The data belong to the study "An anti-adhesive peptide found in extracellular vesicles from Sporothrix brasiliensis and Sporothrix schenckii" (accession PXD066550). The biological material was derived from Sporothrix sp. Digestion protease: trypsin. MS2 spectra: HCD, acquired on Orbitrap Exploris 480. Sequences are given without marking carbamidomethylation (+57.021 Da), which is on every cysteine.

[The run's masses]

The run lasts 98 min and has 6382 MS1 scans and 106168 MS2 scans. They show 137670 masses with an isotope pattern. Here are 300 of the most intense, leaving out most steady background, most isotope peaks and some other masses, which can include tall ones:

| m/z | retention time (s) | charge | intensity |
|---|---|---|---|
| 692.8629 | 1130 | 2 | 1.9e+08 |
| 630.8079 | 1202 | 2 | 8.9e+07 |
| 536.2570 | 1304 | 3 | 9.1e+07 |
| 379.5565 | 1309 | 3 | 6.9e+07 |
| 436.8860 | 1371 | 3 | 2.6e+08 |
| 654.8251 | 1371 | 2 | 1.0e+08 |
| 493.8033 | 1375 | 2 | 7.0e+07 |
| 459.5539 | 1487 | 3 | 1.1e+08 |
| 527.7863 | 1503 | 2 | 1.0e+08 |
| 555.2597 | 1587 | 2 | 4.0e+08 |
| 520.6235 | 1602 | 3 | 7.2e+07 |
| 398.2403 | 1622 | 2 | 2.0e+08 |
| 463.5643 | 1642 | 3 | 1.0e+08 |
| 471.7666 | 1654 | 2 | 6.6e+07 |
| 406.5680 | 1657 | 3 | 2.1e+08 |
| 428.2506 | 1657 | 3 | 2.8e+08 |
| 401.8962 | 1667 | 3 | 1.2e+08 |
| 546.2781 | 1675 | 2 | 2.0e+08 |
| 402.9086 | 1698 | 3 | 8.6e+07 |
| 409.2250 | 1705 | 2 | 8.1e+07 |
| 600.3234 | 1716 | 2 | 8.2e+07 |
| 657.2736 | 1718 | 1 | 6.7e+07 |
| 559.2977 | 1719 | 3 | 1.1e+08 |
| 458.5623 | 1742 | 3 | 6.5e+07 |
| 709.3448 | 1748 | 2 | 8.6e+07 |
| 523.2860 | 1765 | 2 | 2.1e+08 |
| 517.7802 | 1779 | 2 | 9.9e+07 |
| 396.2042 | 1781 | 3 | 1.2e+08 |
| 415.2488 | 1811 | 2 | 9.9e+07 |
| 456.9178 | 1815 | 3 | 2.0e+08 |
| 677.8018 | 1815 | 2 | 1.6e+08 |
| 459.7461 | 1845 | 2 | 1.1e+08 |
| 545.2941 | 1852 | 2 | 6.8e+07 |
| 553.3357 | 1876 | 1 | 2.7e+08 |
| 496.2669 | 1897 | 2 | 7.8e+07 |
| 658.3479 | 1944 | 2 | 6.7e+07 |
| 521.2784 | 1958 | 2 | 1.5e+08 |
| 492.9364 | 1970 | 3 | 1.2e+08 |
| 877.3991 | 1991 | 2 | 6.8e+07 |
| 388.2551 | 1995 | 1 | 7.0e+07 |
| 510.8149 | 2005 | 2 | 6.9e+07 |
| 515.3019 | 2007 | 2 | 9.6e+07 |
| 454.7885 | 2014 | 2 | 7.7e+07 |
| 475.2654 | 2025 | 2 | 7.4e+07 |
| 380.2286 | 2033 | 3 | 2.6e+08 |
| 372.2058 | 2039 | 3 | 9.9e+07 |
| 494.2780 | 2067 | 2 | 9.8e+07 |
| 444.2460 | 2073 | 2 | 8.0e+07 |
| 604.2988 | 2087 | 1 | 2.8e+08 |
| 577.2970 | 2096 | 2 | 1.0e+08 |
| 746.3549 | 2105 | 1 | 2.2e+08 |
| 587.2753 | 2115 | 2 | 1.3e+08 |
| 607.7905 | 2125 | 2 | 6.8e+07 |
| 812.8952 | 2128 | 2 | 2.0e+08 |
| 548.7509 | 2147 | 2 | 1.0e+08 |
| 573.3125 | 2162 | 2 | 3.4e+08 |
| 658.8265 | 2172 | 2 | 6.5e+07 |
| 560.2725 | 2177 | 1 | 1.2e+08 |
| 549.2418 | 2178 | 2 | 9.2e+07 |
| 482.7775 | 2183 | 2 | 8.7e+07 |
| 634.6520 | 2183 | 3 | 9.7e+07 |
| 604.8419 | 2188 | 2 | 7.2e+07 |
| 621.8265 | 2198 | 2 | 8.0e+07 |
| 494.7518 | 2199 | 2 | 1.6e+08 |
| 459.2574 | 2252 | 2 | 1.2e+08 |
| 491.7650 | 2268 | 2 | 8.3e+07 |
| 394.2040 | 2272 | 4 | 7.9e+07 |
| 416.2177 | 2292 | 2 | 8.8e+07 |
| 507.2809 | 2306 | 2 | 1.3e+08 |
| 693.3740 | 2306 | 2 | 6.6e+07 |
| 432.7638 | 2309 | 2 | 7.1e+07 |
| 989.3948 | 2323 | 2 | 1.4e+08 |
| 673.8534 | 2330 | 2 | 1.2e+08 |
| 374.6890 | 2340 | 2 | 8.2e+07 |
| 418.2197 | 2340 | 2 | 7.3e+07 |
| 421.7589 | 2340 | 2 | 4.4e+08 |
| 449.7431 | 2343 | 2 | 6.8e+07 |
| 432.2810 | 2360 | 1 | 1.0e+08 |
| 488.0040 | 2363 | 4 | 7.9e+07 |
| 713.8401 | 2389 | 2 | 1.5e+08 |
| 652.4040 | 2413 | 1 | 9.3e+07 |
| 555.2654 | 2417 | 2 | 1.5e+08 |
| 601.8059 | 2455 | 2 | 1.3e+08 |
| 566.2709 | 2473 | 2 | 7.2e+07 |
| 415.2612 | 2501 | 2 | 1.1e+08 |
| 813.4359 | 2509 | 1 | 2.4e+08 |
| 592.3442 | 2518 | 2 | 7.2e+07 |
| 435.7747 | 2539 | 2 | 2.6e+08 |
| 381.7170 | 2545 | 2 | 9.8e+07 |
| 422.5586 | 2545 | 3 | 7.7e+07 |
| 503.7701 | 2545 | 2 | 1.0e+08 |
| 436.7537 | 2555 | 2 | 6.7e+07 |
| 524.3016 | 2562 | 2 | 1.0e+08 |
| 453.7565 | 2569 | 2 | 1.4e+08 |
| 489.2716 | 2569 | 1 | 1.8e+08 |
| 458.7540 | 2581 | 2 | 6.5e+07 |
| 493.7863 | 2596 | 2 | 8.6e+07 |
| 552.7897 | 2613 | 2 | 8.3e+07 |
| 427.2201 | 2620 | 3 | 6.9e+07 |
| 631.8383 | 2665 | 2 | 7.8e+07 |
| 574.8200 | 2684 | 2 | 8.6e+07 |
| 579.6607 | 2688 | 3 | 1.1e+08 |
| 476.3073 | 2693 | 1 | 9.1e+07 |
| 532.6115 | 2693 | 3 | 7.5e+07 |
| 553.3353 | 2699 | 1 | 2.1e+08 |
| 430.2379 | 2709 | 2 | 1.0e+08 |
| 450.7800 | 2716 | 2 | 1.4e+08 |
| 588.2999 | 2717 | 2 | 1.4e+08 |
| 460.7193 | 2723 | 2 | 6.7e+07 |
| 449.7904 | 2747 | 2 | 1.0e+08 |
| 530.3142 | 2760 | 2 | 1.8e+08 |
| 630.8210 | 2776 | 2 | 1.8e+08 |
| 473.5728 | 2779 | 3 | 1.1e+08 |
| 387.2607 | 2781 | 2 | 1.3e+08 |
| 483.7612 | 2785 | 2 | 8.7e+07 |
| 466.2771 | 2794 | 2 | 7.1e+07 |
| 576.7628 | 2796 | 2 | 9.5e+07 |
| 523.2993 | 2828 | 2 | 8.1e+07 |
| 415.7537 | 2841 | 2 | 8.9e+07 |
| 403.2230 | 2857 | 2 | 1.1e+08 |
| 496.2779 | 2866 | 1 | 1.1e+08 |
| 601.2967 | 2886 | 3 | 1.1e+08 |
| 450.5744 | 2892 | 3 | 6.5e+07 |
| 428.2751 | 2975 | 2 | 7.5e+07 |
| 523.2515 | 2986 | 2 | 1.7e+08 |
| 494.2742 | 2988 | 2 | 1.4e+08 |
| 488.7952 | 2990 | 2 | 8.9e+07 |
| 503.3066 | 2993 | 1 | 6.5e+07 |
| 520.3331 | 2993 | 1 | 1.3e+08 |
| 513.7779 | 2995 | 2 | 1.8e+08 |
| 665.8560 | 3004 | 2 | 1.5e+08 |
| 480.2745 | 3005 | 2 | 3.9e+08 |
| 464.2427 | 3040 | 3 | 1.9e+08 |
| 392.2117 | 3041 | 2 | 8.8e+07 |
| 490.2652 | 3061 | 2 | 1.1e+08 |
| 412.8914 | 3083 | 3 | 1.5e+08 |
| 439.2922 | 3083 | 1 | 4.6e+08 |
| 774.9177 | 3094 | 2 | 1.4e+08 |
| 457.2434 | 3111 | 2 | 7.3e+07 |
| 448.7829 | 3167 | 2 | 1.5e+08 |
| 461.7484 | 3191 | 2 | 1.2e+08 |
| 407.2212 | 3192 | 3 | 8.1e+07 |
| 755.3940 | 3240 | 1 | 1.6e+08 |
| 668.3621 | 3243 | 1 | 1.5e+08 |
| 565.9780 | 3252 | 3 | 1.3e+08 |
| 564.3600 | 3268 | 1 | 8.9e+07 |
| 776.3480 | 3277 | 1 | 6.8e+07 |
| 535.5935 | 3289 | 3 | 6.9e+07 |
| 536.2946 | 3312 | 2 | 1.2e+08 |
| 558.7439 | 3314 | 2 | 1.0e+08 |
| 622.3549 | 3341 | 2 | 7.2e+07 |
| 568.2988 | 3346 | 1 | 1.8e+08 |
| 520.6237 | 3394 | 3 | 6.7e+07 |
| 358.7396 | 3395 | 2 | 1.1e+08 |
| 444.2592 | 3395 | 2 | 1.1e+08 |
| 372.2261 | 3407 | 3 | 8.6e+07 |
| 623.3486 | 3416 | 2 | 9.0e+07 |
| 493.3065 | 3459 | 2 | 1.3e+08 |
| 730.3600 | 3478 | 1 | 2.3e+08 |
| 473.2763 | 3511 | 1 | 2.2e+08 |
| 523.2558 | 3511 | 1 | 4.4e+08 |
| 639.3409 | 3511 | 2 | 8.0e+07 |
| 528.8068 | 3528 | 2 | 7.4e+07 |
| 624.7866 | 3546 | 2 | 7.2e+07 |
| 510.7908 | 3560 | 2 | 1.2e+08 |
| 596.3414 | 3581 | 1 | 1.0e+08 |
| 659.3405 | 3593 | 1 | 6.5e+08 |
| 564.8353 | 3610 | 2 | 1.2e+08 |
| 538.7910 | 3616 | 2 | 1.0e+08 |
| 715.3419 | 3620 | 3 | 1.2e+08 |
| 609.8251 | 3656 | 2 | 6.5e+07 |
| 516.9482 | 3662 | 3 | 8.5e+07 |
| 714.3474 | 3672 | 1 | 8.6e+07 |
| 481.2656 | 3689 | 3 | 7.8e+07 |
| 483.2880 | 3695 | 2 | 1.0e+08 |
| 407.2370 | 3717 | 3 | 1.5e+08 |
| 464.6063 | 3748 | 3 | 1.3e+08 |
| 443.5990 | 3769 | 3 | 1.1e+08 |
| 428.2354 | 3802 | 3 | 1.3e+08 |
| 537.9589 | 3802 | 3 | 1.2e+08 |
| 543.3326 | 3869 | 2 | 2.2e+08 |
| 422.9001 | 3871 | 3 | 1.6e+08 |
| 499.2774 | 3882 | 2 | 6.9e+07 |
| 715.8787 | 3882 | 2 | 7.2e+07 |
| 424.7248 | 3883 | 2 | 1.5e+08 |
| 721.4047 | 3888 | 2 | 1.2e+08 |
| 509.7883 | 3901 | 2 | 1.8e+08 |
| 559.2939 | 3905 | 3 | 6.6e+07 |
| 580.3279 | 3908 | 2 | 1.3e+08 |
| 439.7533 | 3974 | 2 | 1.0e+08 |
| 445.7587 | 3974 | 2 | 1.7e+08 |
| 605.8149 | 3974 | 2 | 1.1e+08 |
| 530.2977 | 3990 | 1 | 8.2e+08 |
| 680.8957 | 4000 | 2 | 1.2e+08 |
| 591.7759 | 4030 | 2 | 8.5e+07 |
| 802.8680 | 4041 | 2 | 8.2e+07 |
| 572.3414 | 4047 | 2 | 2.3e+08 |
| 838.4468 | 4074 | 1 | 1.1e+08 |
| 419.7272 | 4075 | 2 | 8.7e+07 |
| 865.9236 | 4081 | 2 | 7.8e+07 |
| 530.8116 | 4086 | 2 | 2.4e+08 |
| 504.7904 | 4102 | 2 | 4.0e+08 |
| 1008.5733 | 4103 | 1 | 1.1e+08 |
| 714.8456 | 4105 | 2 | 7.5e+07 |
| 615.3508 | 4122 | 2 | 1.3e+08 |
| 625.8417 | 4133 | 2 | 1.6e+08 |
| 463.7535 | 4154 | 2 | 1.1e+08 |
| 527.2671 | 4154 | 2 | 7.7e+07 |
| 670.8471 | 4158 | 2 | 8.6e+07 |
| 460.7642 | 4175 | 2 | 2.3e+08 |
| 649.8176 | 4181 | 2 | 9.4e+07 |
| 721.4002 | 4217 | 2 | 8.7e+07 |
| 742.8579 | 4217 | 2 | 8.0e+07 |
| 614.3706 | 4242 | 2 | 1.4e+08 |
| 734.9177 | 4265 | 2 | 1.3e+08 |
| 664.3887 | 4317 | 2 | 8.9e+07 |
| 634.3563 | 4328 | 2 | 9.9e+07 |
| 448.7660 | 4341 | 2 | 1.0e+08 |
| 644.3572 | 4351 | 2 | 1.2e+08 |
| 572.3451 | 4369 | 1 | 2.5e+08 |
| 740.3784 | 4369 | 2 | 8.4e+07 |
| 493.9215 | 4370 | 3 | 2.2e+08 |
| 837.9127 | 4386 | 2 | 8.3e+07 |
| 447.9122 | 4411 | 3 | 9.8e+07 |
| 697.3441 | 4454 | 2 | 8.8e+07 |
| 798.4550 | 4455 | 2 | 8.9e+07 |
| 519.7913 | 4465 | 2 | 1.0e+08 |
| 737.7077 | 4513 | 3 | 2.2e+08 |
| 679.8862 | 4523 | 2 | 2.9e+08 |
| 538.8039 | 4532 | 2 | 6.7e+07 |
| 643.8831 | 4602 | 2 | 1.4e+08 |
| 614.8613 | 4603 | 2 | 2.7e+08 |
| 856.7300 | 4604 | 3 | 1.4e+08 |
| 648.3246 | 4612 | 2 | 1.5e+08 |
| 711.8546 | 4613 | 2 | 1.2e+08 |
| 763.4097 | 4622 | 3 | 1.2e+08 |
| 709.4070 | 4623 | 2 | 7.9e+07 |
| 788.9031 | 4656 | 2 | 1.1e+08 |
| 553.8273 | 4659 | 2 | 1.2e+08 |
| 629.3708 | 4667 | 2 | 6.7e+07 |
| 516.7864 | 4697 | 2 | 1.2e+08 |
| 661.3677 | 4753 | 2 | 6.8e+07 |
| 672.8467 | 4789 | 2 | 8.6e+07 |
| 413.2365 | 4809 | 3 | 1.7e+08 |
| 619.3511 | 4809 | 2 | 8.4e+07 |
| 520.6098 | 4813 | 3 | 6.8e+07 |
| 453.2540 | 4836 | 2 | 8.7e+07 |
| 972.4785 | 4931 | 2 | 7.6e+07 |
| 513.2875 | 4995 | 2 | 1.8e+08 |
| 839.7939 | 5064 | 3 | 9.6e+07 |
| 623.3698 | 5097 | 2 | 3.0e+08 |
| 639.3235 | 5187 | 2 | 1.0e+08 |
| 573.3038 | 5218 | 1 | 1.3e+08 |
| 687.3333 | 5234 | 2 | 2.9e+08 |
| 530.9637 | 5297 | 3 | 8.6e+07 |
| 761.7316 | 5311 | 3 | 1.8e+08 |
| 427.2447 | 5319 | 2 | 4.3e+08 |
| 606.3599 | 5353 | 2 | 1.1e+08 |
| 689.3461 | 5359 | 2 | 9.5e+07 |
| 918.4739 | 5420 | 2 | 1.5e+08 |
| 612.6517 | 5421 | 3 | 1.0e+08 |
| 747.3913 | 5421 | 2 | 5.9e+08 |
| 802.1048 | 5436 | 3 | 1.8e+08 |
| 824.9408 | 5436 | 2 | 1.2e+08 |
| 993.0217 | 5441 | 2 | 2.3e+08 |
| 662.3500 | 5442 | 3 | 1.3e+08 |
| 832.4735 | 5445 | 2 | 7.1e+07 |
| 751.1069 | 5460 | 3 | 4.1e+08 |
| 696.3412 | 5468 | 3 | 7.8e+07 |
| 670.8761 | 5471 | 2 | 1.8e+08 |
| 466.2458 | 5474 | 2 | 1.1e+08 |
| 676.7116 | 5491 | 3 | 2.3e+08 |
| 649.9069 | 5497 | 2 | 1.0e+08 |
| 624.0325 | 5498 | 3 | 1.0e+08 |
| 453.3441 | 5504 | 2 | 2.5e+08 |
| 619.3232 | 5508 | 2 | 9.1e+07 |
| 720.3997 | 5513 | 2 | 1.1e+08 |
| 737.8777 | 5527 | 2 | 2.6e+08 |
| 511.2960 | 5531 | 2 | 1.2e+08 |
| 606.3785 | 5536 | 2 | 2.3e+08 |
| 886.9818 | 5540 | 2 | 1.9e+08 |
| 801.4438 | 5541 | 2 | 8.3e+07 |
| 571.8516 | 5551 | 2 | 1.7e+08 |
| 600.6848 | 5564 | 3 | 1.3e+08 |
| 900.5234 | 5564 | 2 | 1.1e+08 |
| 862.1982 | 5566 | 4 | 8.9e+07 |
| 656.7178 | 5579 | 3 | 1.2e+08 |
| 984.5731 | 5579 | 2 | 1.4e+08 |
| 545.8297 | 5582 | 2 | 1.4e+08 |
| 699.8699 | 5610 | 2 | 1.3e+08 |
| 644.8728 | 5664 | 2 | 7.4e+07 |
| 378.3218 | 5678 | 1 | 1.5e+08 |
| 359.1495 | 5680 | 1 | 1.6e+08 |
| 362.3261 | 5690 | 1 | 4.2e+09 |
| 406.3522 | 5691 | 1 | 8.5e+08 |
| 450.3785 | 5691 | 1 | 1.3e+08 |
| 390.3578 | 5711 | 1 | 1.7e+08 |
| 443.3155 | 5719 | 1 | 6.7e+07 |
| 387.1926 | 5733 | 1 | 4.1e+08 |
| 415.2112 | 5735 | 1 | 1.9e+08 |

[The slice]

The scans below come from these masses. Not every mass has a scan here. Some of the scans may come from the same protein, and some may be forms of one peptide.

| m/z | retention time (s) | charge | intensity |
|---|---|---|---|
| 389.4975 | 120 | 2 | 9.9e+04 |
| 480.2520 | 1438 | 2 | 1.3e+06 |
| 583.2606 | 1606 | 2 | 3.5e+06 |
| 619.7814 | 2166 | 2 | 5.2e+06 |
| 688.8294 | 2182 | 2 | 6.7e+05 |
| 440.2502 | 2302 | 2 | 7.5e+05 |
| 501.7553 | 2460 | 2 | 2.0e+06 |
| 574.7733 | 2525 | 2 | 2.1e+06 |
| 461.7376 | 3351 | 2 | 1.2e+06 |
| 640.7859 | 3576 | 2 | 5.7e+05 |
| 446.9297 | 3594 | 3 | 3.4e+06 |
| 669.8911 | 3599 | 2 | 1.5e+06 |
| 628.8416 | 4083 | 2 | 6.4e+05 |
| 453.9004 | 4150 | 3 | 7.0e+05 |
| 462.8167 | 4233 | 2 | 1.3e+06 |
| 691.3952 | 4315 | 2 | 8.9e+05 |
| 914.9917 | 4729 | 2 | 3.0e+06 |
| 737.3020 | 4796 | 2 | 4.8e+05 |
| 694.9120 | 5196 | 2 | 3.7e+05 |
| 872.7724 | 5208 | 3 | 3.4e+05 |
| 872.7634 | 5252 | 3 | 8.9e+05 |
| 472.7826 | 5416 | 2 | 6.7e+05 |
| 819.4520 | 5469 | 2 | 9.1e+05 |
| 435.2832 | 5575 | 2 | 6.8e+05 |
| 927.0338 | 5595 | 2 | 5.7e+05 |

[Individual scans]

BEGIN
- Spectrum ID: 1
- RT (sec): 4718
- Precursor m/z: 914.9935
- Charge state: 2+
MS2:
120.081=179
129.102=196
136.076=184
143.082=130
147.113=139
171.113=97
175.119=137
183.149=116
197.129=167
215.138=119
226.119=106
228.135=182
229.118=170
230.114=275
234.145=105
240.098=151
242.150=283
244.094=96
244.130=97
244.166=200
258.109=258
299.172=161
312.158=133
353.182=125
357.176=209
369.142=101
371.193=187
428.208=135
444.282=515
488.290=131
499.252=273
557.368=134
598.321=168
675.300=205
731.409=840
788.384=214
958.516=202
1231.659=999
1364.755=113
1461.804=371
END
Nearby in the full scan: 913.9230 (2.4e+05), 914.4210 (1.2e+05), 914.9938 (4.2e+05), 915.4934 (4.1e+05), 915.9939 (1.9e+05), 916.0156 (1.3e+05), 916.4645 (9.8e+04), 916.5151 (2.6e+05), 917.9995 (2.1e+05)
Assigned peaks:
  129.102 y1-H2O
  136.076 immonium Y
  143.082 b2
  147.113 y1
  234.145 y2
  242.150 b3
  312.158 int PVD
  353.182 b4-H2O
  357.176 int VEQ
  371.193 b4
  444.282 y4
  499.252 b5
  557.368 y5
  598.321 b6
  675.300 int PVDAYE
  1231.659 y11
Possible sequences:
* AAVEQVPVDAYELPLSK, 0.99

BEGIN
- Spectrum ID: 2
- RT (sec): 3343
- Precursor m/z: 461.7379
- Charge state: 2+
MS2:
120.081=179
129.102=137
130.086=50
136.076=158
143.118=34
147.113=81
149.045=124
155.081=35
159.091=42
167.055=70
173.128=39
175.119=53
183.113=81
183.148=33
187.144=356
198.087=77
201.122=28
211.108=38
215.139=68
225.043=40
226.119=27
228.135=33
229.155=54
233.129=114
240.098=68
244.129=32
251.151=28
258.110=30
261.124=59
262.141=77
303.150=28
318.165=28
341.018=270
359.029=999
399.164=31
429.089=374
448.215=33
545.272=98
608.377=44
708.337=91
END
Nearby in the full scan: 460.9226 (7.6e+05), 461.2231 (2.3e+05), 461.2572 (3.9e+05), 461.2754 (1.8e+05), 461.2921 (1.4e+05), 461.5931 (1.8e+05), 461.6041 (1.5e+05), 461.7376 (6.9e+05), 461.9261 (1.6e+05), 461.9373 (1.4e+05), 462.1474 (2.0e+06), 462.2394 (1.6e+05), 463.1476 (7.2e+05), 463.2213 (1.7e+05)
Assigned peaks:
  129.102 y1-H2O
  130.086 y1-NH3
  136.076 immonium Y
  147.113 y1
  159.091 immonium W
  187.144 a2
  215.139 b2
  244.129 y2-H2O
  262.141 y2
  399.164 int PWD
  448.215 y3
  545.272 y4
  708.337 y5
Possible sequences:
* TIYPWDK, 0.98

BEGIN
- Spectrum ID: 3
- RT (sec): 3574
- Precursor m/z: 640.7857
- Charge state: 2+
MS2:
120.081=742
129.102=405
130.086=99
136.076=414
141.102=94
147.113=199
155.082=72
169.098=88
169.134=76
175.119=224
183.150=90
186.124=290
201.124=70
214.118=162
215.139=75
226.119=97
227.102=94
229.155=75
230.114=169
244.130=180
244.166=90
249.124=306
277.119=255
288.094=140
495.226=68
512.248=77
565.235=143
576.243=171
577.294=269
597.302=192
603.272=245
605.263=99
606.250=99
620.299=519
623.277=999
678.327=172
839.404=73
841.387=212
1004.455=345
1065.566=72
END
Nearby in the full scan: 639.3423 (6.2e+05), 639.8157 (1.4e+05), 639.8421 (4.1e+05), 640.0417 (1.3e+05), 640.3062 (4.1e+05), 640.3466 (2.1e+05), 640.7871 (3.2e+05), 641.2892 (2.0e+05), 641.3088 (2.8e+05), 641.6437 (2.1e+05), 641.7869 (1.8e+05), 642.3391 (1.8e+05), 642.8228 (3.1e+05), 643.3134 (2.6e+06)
Assigned peaks:
  120.081 immonium F
  136.076 immonium Y
  175.119 y1
  249.124 a2
  277.119 b2
  565.235 y4
  678.327 y5
  841.387 y6
  1004.455 y7
Possible sequences:
* FEYYLCTER, 0.99

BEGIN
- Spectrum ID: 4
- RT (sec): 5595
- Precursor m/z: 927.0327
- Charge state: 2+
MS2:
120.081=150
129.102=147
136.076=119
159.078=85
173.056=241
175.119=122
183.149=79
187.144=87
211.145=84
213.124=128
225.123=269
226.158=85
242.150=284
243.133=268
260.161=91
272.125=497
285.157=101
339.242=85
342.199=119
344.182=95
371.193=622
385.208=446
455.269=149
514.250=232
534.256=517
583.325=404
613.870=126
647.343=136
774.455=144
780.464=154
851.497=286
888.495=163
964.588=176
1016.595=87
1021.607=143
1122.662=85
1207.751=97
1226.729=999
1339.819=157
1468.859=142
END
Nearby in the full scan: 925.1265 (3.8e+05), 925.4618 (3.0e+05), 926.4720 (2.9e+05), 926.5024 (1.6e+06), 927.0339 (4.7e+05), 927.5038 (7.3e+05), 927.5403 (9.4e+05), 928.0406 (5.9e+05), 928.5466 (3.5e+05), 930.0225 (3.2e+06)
Assigned peaks:
  120.081 immonium F
  173.056 b1
  175.119 y1
  183.149 int LP-CO
  211.145 int LP
  225.123 int IE-H2O
  243.133 int IE
  272.125 b2
  339.242 int PLK
  385.208 b3
  514.250 b4
  613.870 y10^2
  774.455 y6
  888.495 y7
  1016.595 y8
  1226.729 y10
  1339.819 y11
  1468.859 y12
Possible sequences:
* (carb)-EVIELPLKNPELFLR, 0.90

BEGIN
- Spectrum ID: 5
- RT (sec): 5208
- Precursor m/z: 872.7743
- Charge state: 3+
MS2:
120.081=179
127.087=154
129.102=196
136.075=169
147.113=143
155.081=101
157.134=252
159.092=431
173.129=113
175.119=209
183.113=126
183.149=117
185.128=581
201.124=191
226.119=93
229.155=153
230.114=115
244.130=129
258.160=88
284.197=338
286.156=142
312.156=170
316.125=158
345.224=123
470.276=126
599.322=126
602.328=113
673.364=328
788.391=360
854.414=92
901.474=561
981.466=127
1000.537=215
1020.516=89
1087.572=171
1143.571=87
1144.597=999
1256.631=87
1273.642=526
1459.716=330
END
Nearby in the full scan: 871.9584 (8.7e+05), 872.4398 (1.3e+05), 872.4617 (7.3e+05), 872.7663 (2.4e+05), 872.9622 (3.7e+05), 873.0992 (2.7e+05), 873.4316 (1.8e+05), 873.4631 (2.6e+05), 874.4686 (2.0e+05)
Assigned peaks:
  120.081 immonium F
  129.102 y1-H2O
  136.075 immonium Y
  147.113 y1
  173.129 a2
  183.113 b2-H2O
  201.124 b2
  312.156 b3-H2O
  1020.516 y18^2
  1143.571 y20^2
Possible sequences:
* LSEVFSTITGHNTYLNGQLETYK with an M+1 precursor, 0.60

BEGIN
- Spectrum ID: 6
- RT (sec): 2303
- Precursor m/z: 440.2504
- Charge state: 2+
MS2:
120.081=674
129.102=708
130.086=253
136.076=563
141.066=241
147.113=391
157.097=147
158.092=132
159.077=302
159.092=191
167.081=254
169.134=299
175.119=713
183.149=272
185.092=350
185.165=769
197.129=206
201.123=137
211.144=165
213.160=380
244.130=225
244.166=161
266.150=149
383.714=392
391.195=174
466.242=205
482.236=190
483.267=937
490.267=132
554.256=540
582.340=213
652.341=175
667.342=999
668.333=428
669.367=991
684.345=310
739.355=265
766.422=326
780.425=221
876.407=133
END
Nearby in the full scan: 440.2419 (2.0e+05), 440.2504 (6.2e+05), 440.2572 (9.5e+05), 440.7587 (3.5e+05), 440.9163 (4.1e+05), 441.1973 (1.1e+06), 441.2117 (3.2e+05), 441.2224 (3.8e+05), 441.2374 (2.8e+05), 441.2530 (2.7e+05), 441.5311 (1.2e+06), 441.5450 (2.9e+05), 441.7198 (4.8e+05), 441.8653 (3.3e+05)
Assigned peaks:
  136.076 immonium Y
  158.092 y1-NH3
  175.119 y1
  185.165 a2
  213.160 b2
  391.195 y3
  554.256 y4
  667.342 y5
  780.425 y6
Possible sequences:
* VLLYSER, 0.98

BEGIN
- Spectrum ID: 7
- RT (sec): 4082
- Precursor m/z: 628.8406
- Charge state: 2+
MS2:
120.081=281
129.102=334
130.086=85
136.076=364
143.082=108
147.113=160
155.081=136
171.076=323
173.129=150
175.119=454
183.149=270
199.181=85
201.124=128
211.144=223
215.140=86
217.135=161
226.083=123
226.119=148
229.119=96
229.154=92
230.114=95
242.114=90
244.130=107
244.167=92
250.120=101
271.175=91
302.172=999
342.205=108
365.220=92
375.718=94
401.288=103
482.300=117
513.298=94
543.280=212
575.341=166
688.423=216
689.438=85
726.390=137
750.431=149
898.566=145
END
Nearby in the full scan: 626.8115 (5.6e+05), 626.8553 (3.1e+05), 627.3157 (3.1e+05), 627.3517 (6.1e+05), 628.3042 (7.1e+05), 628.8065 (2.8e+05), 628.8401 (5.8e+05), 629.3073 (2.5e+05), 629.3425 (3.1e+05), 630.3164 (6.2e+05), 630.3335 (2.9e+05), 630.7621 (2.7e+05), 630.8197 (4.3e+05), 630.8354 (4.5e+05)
Assigned peaks:
  129.102 y1-H2O
  130.086 y1-NH3
  147.113 y1
  226.083 b2-H2O
  575.341 y5
  688.423 y6
  898.566 y8
Possible sequences:
* ENDPILIDSLK, 0.90

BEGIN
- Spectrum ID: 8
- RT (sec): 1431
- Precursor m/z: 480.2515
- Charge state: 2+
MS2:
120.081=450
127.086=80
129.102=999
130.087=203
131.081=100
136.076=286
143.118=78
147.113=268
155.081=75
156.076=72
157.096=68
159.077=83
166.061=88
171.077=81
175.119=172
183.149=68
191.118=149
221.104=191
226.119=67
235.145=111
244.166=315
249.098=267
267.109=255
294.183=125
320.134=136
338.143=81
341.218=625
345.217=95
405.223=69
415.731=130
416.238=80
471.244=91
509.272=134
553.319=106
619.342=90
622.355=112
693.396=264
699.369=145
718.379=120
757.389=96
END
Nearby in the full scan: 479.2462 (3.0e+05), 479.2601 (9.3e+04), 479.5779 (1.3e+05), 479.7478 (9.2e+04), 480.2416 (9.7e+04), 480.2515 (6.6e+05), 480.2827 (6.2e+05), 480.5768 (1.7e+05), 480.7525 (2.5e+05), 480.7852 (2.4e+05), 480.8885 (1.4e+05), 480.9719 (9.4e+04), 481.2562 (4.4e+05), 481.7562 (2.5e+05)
Assigned peaks:
  120.081 immonium F
  129.102 y1-H2O
  130.087 y1-NH3
  147.113 y1
  226.119 b4^2
  249.098 b2-H2O
  267.109 b2
  294.183 y2
  320.134 b3-H2O
  338.143 b3
  415.731 y7^2
  471.244 precursor-H2O^2
  509.272 y4
  622.355 y5
  693.396 y6
Possible sequences:
* EHALSQFK, 0.99

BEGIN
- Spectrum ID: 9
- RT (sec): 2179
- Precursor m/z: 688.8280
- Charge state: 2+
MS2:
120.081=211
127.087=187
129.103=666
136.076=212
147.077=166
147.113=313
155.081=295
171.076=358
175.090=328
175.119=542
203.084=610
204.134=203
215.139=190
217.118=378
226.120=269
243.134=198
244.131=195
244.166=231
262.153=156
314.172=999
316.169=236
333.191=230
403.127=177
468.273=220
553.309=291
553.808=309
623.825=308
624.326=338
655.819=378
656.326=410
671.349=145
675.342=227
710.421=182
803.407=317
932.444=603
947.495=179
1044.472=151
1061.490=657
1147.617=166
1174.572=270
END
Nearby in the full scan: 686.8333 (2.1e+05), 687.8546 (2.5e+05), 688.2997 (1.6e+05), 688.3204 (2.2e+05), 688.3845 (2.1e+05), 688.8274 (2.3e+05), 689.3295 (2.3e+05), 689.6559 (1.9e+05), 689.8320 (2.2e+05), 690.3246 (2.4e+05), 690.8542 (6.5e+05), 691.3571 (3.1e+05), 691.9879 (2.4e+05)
Assigned peaks:
  175.090 a2
  175.119 y1
  203.084 b2
  262.153 y2
  314.172 int ALE
  316.169 b3
  333.191 y3
  675.342 y6
  803.407 y7
  932.444 y8
  1044.472 b9
  1061.490 y9
  1174.572 y10
Possible sequences:
* MALEEQNEVASR, 0.99

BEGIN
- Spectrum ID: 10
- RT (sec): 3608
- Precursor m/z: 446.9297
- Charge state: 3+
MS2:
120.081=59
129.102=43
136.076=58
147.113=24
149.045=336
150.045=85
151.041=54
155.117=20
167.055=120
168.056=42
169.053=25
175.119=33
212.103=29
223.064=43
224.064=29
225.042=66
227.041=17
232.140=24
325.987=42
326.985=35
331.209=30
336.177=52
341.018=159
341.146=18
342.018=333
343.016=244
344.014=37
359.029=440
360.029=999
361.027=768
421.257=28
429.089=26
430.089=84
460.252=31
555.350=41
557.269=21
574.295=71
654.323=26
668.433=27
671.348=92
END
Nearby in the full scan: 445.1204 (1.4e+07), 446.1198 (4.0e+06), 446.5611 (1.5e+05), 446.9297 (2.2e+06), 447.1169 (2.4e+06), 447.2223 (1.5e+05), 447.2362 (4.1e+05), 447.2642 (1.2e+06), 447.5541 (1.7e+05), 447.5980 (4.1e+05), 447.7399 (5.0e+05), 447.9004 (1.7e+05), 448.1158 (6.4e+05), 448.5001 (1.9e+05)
Assigned peaks:
  175.119 y1
  232.140 y2
  331.209 y3
  336.177 y6^2
  460.252 y4
  555.350 b5
  557.269 y5-NH3
  574.295 y5
  654.323 y6-NH3
  668.433 b6
  671.348 y6
Possible sequences:
* KIEIALPNEVGR, 0.90

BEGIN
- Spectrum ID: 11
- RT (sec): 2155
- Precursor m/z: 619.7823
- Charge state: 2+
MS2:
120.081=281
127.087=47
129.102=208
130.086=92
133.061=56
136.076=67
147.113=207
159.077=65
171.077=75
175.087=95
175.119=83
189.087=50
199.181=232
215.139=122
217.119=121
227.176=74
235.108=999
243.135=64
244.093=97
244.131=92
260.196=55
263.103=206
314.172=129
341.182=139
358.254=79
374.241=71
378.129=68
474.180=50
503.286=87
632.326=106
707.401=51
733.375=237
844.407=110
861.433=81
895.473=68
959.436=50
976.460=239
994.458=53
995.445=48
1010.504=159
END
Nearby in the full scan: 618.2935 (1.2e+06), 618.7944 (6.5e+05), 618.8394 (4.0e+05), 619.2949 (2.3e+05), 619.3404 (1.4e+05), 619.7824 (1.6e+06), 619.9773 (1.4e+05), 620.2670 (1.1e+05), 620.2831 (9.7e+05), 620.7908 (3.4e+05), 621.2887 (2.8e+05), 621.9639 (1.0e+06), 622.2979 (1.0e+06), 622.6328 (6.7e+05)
Assigned peaks:
  120.081 immonium F
  129.102 y1-H2O
  130.086 y1-NH3
  147.113 y1
  235.108 a2
  244.093 int DQ
  260.196 y2
  263.103 b2
  374.241 y3
  378.129 b3
  503.286 y4
  632.326 y5
  733.375 y6
  844.407 y7-NH3
  861.433 y7
  959.436 y8-NH3
  976.460 y8
Possible sequences:
* DFDQTEENIK, 0.99

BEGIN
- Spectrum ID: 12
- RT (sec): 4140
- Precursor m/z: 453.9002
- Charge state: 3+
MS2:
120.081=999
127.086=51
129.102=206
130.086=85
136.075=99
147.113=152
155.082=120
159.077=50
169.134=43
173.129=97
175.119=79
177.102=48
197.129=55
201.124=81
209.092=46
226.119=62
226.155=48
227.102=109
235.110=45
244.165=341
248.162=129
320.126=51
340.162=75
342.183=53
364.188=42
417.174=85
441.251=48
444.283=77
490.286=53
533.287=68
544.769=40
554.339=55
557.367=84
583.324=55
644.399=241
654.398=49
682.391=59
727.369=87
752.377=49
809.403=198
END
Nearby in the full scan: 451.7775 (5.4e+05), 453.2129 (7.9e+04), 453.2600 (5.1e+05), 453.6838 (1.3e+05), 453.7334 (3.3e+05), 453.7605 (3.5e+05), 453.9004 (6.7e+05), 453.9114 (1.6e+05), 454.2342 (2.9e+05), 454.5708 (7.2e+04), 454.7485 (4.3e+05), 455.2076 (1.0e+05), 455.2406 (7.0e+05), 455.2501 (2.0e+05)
Assigned peaks:
  120.081 immonium F
  159.077 b2
  173.129 int SL-CO
  175.119 y1
  201.124 int SL
  244.165 a3
  364.188 y6^2
  533.287 y4
  544.769 y9^2
  727.369 y6
Possible sequences:
* ASLFDVGHMVQR, 0.90

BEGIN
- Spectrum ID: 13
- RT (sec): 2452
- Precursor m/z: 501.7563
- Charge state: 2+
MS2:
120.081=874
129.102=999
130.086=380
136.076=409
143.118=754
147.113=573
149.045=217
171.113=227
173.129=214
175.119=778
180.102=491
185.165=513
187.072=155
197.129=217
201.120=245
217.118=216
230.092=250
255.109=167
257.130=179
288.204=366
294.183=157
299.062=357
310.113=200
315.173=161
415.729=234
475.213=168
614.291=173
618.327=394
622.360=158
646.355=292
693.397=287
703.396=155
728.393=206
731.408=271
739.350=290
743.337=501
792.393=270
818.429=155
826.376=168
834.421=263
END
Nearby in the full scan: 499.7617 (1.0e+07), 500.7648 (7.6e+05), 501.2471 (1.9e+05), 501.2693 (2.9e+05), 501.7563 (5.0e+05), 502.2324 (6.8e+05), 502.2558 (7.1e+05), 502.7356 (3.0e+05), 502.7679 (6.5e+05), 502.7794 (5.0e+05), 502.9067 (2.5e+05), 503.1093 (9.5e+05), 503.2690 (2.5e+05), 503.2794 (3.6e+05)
Against scan 8, this peptide measures about 43.01 Da heavier. Shared peaks include that scan's y1, y2, y5, y6 and y7^2. Moved by the same mass: scan 8's b2 to 310.113.
Assigned peaks:
  120.081 immonium F
  129.102 y1-H2O
  130.086 y1-NH3
  147.113 y1
  294.183 y2
  310.113 b2
  415.729 y7^2
  622.360 y5
  693.397 y6
Possible sequences:
* (carb)-EHALSQFK, 0.80

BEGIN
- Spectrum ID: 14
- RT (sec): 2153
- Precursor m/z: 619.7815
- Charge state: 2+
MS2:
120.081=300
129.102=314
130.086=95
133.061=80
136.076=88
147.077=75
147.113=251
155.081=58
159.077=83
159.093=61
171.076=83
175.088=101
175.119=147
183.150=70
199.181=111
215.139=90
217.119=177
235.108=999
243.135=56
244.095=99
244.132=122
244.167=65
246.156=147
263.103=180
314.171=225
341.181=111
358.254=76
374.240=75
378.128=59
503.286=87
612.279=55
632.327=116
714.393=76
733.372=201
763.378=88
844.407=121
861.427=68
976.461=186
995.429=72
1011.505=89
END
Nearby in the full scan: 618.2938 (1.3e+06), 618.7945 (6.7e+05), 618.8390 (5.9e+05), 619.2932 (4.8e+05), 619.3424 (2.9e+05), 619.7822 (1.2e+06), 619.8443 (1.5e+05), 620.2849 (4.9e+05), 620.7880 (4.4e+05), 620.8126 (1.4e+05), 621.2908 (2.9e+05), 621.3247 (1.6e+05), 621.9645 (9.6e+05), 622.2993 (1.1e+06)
The same precursor as scan 11 and at about the same time. The peaks in common include scan 11's b3, y1, y3, y4, y5, y6, y7 and y8.
Assigned peaks:
  120.081 immonium F
  129.102 y1-H2O
  130.086 y1-NH3
  147.113 y1
  235.108 a2
  244.095 int DQ
  263.103 b2
  374.240 y3
  378.128 b3
  503.286 y4
  632.327 y5
  733.372 y6
  844.407 y7-NH3
  861.427 y7
  976.461 y8
Possible sequences:
* DFDQTEENIK, 0.99

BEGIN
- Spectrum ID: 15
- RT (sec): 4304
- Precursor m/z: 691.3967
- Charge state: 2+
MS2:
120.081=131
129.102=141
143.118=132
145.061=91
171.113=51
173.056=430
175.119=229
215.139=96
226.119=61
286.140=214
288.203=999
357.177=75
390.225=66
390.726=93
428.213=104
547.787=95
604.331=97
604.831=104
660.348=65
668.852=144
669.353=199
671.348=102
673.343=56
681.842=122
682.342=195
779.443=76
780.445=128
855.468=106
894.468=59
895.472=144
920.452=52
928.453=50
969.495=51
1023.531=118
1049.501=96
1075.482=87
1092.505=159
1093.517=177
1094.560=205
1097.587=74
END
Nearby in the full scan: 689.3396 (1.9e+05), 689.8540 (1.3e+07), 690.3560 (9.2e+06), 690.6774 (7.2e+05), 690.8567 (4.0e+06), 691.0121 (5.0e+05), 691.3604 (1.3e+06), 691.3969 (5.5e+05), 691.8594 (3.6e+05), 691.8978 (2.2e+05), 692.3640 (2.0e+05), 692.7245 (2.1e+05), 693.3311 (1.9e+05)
Assigned peaks: no ion series assigned
Possible sequences: unknown

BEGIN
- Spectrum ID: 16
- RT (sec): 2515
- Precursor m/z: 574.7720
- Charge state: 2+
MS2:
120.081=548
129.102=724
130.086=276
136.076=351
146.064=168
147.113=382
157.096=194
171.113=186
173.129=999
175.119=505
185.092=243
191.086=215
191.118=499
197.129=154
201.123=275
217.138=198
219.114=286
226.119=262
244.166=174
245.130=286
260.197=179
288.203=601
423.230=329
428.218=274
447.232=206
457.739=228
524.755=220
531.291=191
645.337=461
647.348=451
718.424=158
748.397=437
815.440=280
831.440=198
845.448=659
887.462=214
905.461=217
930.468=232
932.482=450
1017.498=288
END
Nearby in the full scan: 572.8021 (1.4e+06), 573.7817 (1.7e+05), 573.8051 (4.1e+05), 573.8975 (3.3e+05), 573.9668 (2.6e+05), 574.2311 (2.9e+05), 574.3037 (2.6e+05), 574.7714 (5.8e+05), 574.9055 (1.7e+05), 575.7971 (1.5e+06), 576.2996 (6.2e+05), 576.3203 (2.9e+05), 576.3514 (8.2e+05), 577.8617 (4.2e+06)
Assigned peaks:
  175.119 y1
  191.086 a2
  288.203 y2
  531.291 y5
  645.337 y6
  815.440 y8
  930.468 y9
  1017.498 y10
Possible sequences:
* MSDGLNGADLR, 0.99

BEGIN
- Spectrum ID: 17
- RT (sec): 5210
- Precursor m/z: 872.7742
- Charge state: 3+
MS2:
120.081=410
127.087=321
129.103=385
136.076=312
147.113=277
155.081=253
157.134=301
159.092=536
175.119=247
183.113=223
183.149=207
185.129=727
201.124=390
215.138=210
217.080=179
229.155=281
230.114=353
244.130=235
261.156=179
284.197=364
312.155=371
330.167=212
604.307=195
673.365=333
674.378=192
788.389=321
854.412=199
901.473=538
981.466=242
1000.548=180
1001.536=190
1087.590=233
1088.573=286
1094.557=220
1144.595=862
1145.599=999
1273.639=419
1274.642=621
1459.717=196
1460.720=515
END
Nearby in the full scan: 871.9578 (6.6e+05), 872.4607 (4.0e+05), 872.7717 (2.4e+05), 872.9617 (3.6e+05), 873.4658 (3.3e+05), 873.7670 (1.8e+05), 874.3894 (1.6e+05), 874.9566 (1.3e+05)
Assigned peaks:
  120.081 immonium F
  129.103 y1-H2O
  136.076 immonium Y
  147.113 y1
  183.113 b2-H2O
  201.124 b2
  312.155 b3-H2O
  330.167 b3
Possible sequences:
* LSEVFSTITGHNTYLNGQLETYK with an M+1 precursor, 0.45

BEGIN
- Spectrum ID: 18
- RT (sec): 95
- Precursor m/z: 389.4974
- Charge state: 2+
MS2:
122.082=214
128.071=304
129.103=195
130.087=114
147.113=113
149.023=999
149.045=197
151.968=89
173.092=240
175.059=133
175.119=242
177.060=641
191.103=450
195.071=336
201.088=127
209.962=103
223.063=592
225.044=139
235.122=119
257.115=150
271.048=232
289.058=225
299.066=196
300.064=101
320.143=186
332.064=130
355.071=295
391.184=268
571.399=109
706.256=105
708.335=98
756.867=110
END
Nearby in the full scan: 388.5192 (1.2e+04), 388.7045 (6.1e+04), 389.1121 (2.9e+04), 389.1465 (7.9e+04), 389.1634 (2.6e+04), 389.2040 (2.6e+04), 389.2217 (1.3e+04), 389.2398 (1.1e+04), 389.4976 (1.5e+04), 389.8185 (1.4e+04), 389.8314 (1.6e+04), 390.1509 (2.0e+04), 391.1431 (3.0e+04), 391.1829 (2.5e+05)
Assigned peaks: no ion series assigned
Possible sequences: unassigned

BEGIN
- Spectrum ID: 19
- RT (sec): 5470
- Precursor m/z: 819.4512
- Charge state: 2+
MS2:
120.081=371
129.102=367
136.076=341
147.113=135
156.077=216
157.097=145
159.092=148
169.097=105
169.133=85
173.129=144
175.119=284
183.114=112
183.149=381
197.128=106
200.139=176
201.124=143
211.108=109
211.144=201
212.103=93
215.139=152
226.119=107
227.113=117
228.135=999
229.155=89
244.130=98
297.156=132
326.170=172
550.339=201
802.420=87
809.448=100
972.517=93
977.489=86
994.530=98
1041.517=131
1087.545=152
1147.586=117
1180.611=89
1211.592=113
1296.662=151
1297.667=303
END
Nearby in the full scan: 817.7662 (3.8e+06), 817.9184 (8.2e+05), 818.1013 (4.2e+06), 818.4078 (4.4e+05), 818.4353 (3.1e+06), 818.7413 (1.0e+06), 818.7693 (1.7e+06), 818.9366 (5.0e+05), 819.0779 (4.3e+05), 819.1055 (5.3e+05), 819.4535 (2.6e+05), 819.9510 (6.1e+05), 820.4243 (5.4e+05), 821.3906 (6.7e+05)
Assigned peaks:
  136.076 immonium Y
  156.077 y1
  200.139 a2
  211.108 b2-NH3
  227.113 y2
  228.135 b2
  326.170 int PID
  550.339 y5
  809.448 y8
  972.517 y9
  1087.545 y10
  1297.667 y12
Possible sequences:
* LNLPIDYGTTPILAH, 0.99

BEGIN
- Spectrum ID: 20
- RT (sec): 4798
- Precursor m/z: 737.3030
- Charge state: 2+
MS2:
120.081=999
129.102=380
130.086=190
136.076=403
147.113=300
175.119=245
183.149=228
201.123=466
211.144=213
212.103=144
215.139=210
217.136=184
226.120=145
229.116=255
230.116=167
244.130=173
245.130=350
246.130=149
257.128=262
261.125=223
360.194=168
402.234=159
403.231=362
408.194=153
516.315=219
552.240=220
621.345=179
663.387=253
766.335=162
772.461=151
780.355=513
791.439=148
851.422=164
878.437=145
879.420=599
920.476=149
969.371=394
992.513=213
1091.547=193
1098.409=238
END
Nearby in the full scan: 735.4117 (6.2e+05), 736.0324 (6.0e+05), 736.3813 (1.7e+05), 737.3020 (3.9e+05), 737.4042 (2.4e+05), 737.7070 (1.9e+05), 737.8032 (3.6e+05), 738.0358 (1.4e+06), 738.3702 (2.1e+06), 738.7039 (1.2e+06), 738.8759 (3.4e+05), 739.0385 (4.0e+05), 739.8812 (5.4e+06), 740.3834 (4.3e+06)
Assigned peaks:
  120.081 immonium F
  175.119 y1
  201.123 a2
  229.116 b2
  969.371 y8
  1098.409 y9
Possible sequences:
* DLFEGNDDDMFR, 0.90

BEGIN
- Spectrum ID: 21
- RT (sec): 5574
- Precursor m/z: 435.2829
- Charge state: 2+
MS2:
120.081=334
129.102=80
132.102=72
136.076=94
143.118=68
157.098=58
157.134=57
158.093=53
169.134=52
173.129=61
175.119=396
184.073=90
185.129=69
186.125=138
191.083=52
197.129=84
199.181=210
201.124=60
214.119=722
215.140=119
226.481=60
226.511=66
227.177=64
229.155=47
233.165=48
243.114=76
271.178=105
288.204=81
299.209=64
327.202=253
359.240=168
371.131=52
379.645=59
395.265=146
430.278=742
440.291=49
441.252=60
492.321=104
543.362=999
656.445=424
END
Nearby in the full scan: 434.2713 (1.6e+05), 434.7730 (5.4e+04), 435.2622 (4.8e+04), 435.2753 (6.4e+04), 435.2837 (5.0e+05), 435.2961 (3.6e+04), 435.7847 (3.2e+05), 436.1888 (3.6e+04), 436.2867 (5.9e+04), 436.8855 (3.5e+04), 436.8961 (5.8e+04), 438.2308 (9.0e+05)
Assigned peaks:
  157.134 int LA-CO
  158.093 y1-NH3
  175.119 y1
  185.129 int LA
  186.125 a2
  199.181 int LL-CO
  214.119 b2
  227.177 int LL
  271.178 y2-NH3
  288.204 y2
  299.209 a3
  327.202 b3
  359.240 y3
  430.278 y4
  440.291 b4
  543.362 y5
  656.445 y6
Possible sequences:
* (carb)-GLLLAAIR, 0.85

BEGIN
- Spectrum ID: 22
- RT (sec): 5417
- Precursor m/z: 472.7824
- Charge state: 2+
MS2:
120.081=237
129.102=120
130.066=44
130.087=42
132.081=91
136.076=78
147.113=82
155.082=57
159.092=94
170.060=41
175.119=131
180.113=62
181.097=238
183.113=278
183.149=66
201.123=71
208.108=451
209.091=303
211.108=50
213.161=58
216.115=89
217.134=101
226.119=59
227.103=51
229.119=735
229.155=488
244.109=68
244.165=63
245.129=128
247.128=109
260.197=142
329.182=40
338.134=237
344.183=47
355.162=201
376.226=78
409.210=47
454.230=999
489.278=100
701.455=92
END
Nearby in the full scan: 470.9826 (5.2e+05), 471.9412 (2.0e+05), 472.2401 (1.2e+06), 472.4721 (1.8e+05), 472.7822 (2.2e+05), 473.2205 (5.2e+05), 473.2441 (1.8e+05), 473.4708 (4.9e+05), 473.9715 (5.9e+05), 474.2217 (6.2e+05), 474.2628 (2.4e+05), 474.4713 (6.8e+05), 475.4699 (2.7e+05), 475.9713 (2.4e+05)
Assigned peaks: no ion series assigned
Possible sequences: not identified

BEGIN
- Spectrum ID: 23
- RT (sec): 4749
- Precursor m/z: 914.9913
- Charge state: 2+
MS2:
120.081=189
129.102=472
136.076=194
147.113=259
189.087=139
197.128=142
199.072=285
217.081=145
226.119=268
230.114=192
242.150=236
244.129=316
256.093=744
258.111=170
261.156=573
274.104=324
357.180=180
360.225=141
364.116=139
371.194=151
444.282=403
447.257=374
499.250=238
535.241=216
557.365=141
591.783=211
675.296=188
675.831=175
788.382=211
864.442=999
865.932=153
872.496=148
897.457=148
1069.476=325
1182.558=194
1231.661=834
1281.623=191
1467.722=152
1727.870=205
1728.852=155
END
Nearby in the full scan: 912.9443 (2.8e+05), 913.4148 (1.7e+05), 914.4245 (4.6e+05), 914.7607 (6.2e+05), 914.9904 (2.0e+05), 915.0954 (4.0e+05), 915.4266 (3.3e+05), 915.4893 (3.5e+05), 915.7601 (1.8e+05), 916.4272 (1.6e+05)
The same precursor as scan 1. The peaks in common include scan 1's b3, b4, b5, y1, y4, y5 and y11.
Assigned peaks:
  129.102 y1-H2O
  136.076 immonium Y
  147.113 y1
  242.150 b3
  357.180 int VEQ
  371.194 b4
  444.282 y4
  499.250 b5
  557.365 y5
  675.296 int PVDAYE
  1231.661 y11
Possible sequences:
* AAVEQVPVDAYELPLSK, 0.90

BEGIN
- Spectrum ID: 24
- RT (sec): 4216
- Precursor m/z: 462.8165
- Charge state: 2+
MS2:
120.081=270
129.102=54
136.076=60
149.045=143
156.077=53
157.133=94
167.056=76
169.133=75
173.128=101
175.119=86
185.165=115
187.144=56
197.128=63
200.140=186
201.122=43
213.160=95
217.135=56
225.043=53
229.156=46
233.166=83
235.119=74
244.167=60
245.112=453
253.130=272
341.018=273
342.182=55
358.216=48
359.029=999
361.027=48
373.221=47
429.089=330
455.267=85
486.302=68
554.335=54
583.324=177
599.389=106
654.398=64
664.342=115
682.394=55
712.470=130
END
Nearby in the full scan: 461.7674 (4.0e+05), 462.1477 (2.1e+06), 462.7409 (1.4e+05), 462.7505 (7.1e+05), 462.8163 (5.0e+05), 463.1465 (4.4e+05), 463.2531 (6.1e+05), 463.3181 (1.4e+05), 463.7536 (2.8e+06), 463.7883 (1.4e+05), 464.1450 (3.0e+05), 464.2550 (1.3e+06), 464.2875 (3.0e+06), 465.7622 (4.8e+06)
Assigned peaks:
  175.119 y1
  185.165 a2
  213.160 b2
  373.221 y3
  486.302 y4
  599.389 y5
  712.470 y6
Possible sequences:
* VLILLPTR, 0.90

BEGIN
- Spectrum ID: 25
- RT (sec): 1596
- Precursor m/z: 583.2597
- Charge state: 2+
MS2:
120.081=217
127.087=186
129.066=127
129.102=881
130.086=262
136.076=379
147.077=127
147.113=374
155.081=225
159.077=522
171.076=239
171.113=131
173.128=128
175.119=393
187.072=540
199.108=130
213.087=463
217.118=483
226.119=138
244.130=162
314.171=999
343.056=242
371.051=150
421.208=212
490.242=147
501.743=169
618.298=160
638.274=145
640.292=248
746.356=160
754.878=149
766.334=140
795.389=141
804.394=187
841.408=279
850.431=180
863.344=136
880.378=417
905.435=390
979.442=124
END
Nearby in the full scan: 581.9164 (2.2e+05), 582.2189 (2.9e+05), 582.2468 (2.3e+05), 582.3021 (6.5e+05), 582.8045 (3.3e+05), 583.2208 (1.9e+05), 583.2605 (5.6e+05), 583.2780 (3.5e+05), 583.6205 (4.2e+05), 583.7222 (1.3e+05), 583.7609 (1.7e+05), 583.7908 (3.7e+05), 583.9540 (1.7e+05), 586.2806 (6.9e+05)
Assigned peaks:
  120.081 immonium F
  129.102 y1-H2O
  130.086 y1-NH3
  147.113 y1
  159.077 a2
  187.072 b2
  244.130 y2-NH3
  638.274 y5
  766.334 y6
  863.344 y7-NH3
  880.378 y7
  979.442 y8
Possible sequences:
* DAVNQDDFNK, 0.99

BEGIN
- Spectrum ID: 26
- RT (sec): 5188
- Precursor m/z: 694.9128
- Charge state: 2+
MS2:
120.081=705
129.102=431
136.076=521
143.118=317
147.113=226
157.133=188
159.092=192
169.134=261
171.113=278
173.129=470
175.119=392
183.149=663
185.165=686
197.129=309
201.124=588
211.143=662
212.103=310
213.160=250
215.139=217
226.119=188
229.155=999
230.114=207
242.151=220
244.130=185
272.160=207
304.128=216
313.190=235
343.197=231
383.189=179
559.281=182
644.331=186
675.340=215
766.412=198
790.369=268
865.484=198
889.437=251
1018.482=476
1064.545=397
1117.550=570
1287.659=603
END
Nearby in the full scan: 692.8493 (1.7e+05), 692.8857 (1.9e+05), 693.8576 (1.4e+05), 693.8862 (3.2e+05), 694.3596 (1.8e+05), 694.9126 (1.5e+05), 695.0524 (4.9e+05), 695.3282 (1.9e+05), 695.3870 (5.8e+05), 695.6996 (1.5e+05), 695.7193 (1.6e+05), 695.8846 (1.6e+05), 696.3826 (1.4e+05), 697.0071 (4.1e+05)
Assigned peaks:
  129.102 y1-H2O
  136.076 immonium Y
  147.113 y1
  169.134 a2
  197.129 b2
  766.412 y8
  865.484 y9
Possible sequences:
* VPLTIVTGYLGAGK, 0.90
Probable second peptide in the scan: VLQSLAAIGIVEVDEEKGGR, 3+, precursor 695.05. Ions: y1 175.119, b2 213.160, y6 675.340, y7 790.369, y8 889.437, y9 1018.482, y10 1117.550, y12 1287.659

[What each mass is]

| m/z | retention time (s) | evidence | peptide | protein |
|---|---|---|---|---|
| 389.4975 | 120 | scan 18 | unknown | - |
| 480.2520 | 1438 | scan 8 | EHALSQFK | a variant or close relative of RPT4 |
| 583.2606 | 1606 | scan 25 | DAVNQDDFNK | RPT4 |
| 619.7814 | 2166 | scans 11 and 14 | DFDQTEENIK | RPT4 |
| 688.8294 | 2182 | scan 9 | MALEEQNEVASR | gap1 |
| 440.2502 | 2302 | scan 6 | VLLYSER | UTP25 |
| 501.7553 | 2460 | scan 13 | (carb)-EHALSQFK (uncertain) | a variant or close relative of RPT4, if the peptide is right |
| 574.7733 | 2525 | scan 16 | MSDGLNGADLR | RPT4 |
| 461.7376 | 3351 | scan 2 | TIYPWDK | 3-methyl-2-oxobutanoate dehydrogenase (2-methylpropanoyl-transferring) (A0ABP0BE16) |
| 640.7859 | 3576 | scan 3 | FEYYLCTER | CDC60 |
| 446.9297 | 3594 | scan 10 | KIEIALPNEVGR | RPT4 |
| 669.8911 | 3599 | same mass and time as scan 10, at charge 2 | KIEIALPNEVGR | RPT4 |
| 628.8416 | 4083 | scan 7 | ENDPILIDSLK | PDS5 |
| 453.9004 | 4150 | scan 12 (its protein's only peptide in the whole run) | ASLFDVGHMVQR | GCV1 (rests on one peptide) |
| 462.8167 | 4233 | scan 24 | VLILLPTR | UTP25 |
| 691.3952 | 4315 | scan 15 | unknown | - |
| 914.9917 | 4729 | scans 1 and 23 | AAVEQVPVDAYELPLSK | 3-methyl-2-oxobutanoate dehydrogenase (2-methylpropanoyl-transferring) (A0ABP0BE16) |
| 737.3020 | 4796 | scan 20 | DLFEGNDDDMFR | UTP25 |
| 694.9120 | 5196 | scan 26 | VPLTIVTGYLGAGK | CobW/HypB/UreG nucleotide-binding domain-containing protein (A0ABP0AXR4) |
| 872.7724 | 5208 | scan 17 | LSEVFSTITGHNTYLNGQLETYK with an M+1 precursor (only a guess) | gap1, if the peptide is right |
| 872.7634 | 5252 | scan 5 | LSEVFSTITGHNTYLNGQLETYK with an M+1 precursor (uncertain) | gap1, if the peptide is right |
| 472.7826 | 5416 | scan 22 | unknown | - |
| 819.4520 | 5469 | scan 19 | LNLPIDYGTTPILAH | 3-methyl-2-oxobutanoate dehydrogenase (2-methylpropanoyl-transferring) (A0ABP0BE16) |
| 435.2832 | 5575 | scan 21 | (carb)-GLLLAAIR | 3-methyl-2-oxobutanoate dehydrogenase (2-methylpropanoyl-transferring) (A0ABP0BE16) |
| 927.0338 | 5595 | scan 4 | (carb)-EVIELPLKNPELFLR | RPT4 |

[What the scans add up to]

- Scans 1, 2, 19, 21 and 23: 4 peptides of 3-methyl-2-oxobutanoate dehydrogenase (2-methylpropanoyl-transferring) (SEUCBS140593_003352, A0ABP0BE16, Sporothrix eucalyptigena). These scans cover residues 71-85, 262-269, 285-301 and 352-358 of its 440 residues.
- Scans 4, 8, 10, 11, 14, 16 and 25: 6 peptides of 26S proteasome subunit rpt4 (RPT4, A0ABP0CV25, Sporothrix eucalyptigena) or of its close relatives. Scan 13 may belong here too.
- Scans 6, 20 and 24: 3 peptides of U3 small nucleolar RNA-associated protein 25 (UTP25, A0ABP0ARX2, Sporothrix eucalyptigena). These scans cover residues 314-321, 367-378 and 646-652 of its 743 residues.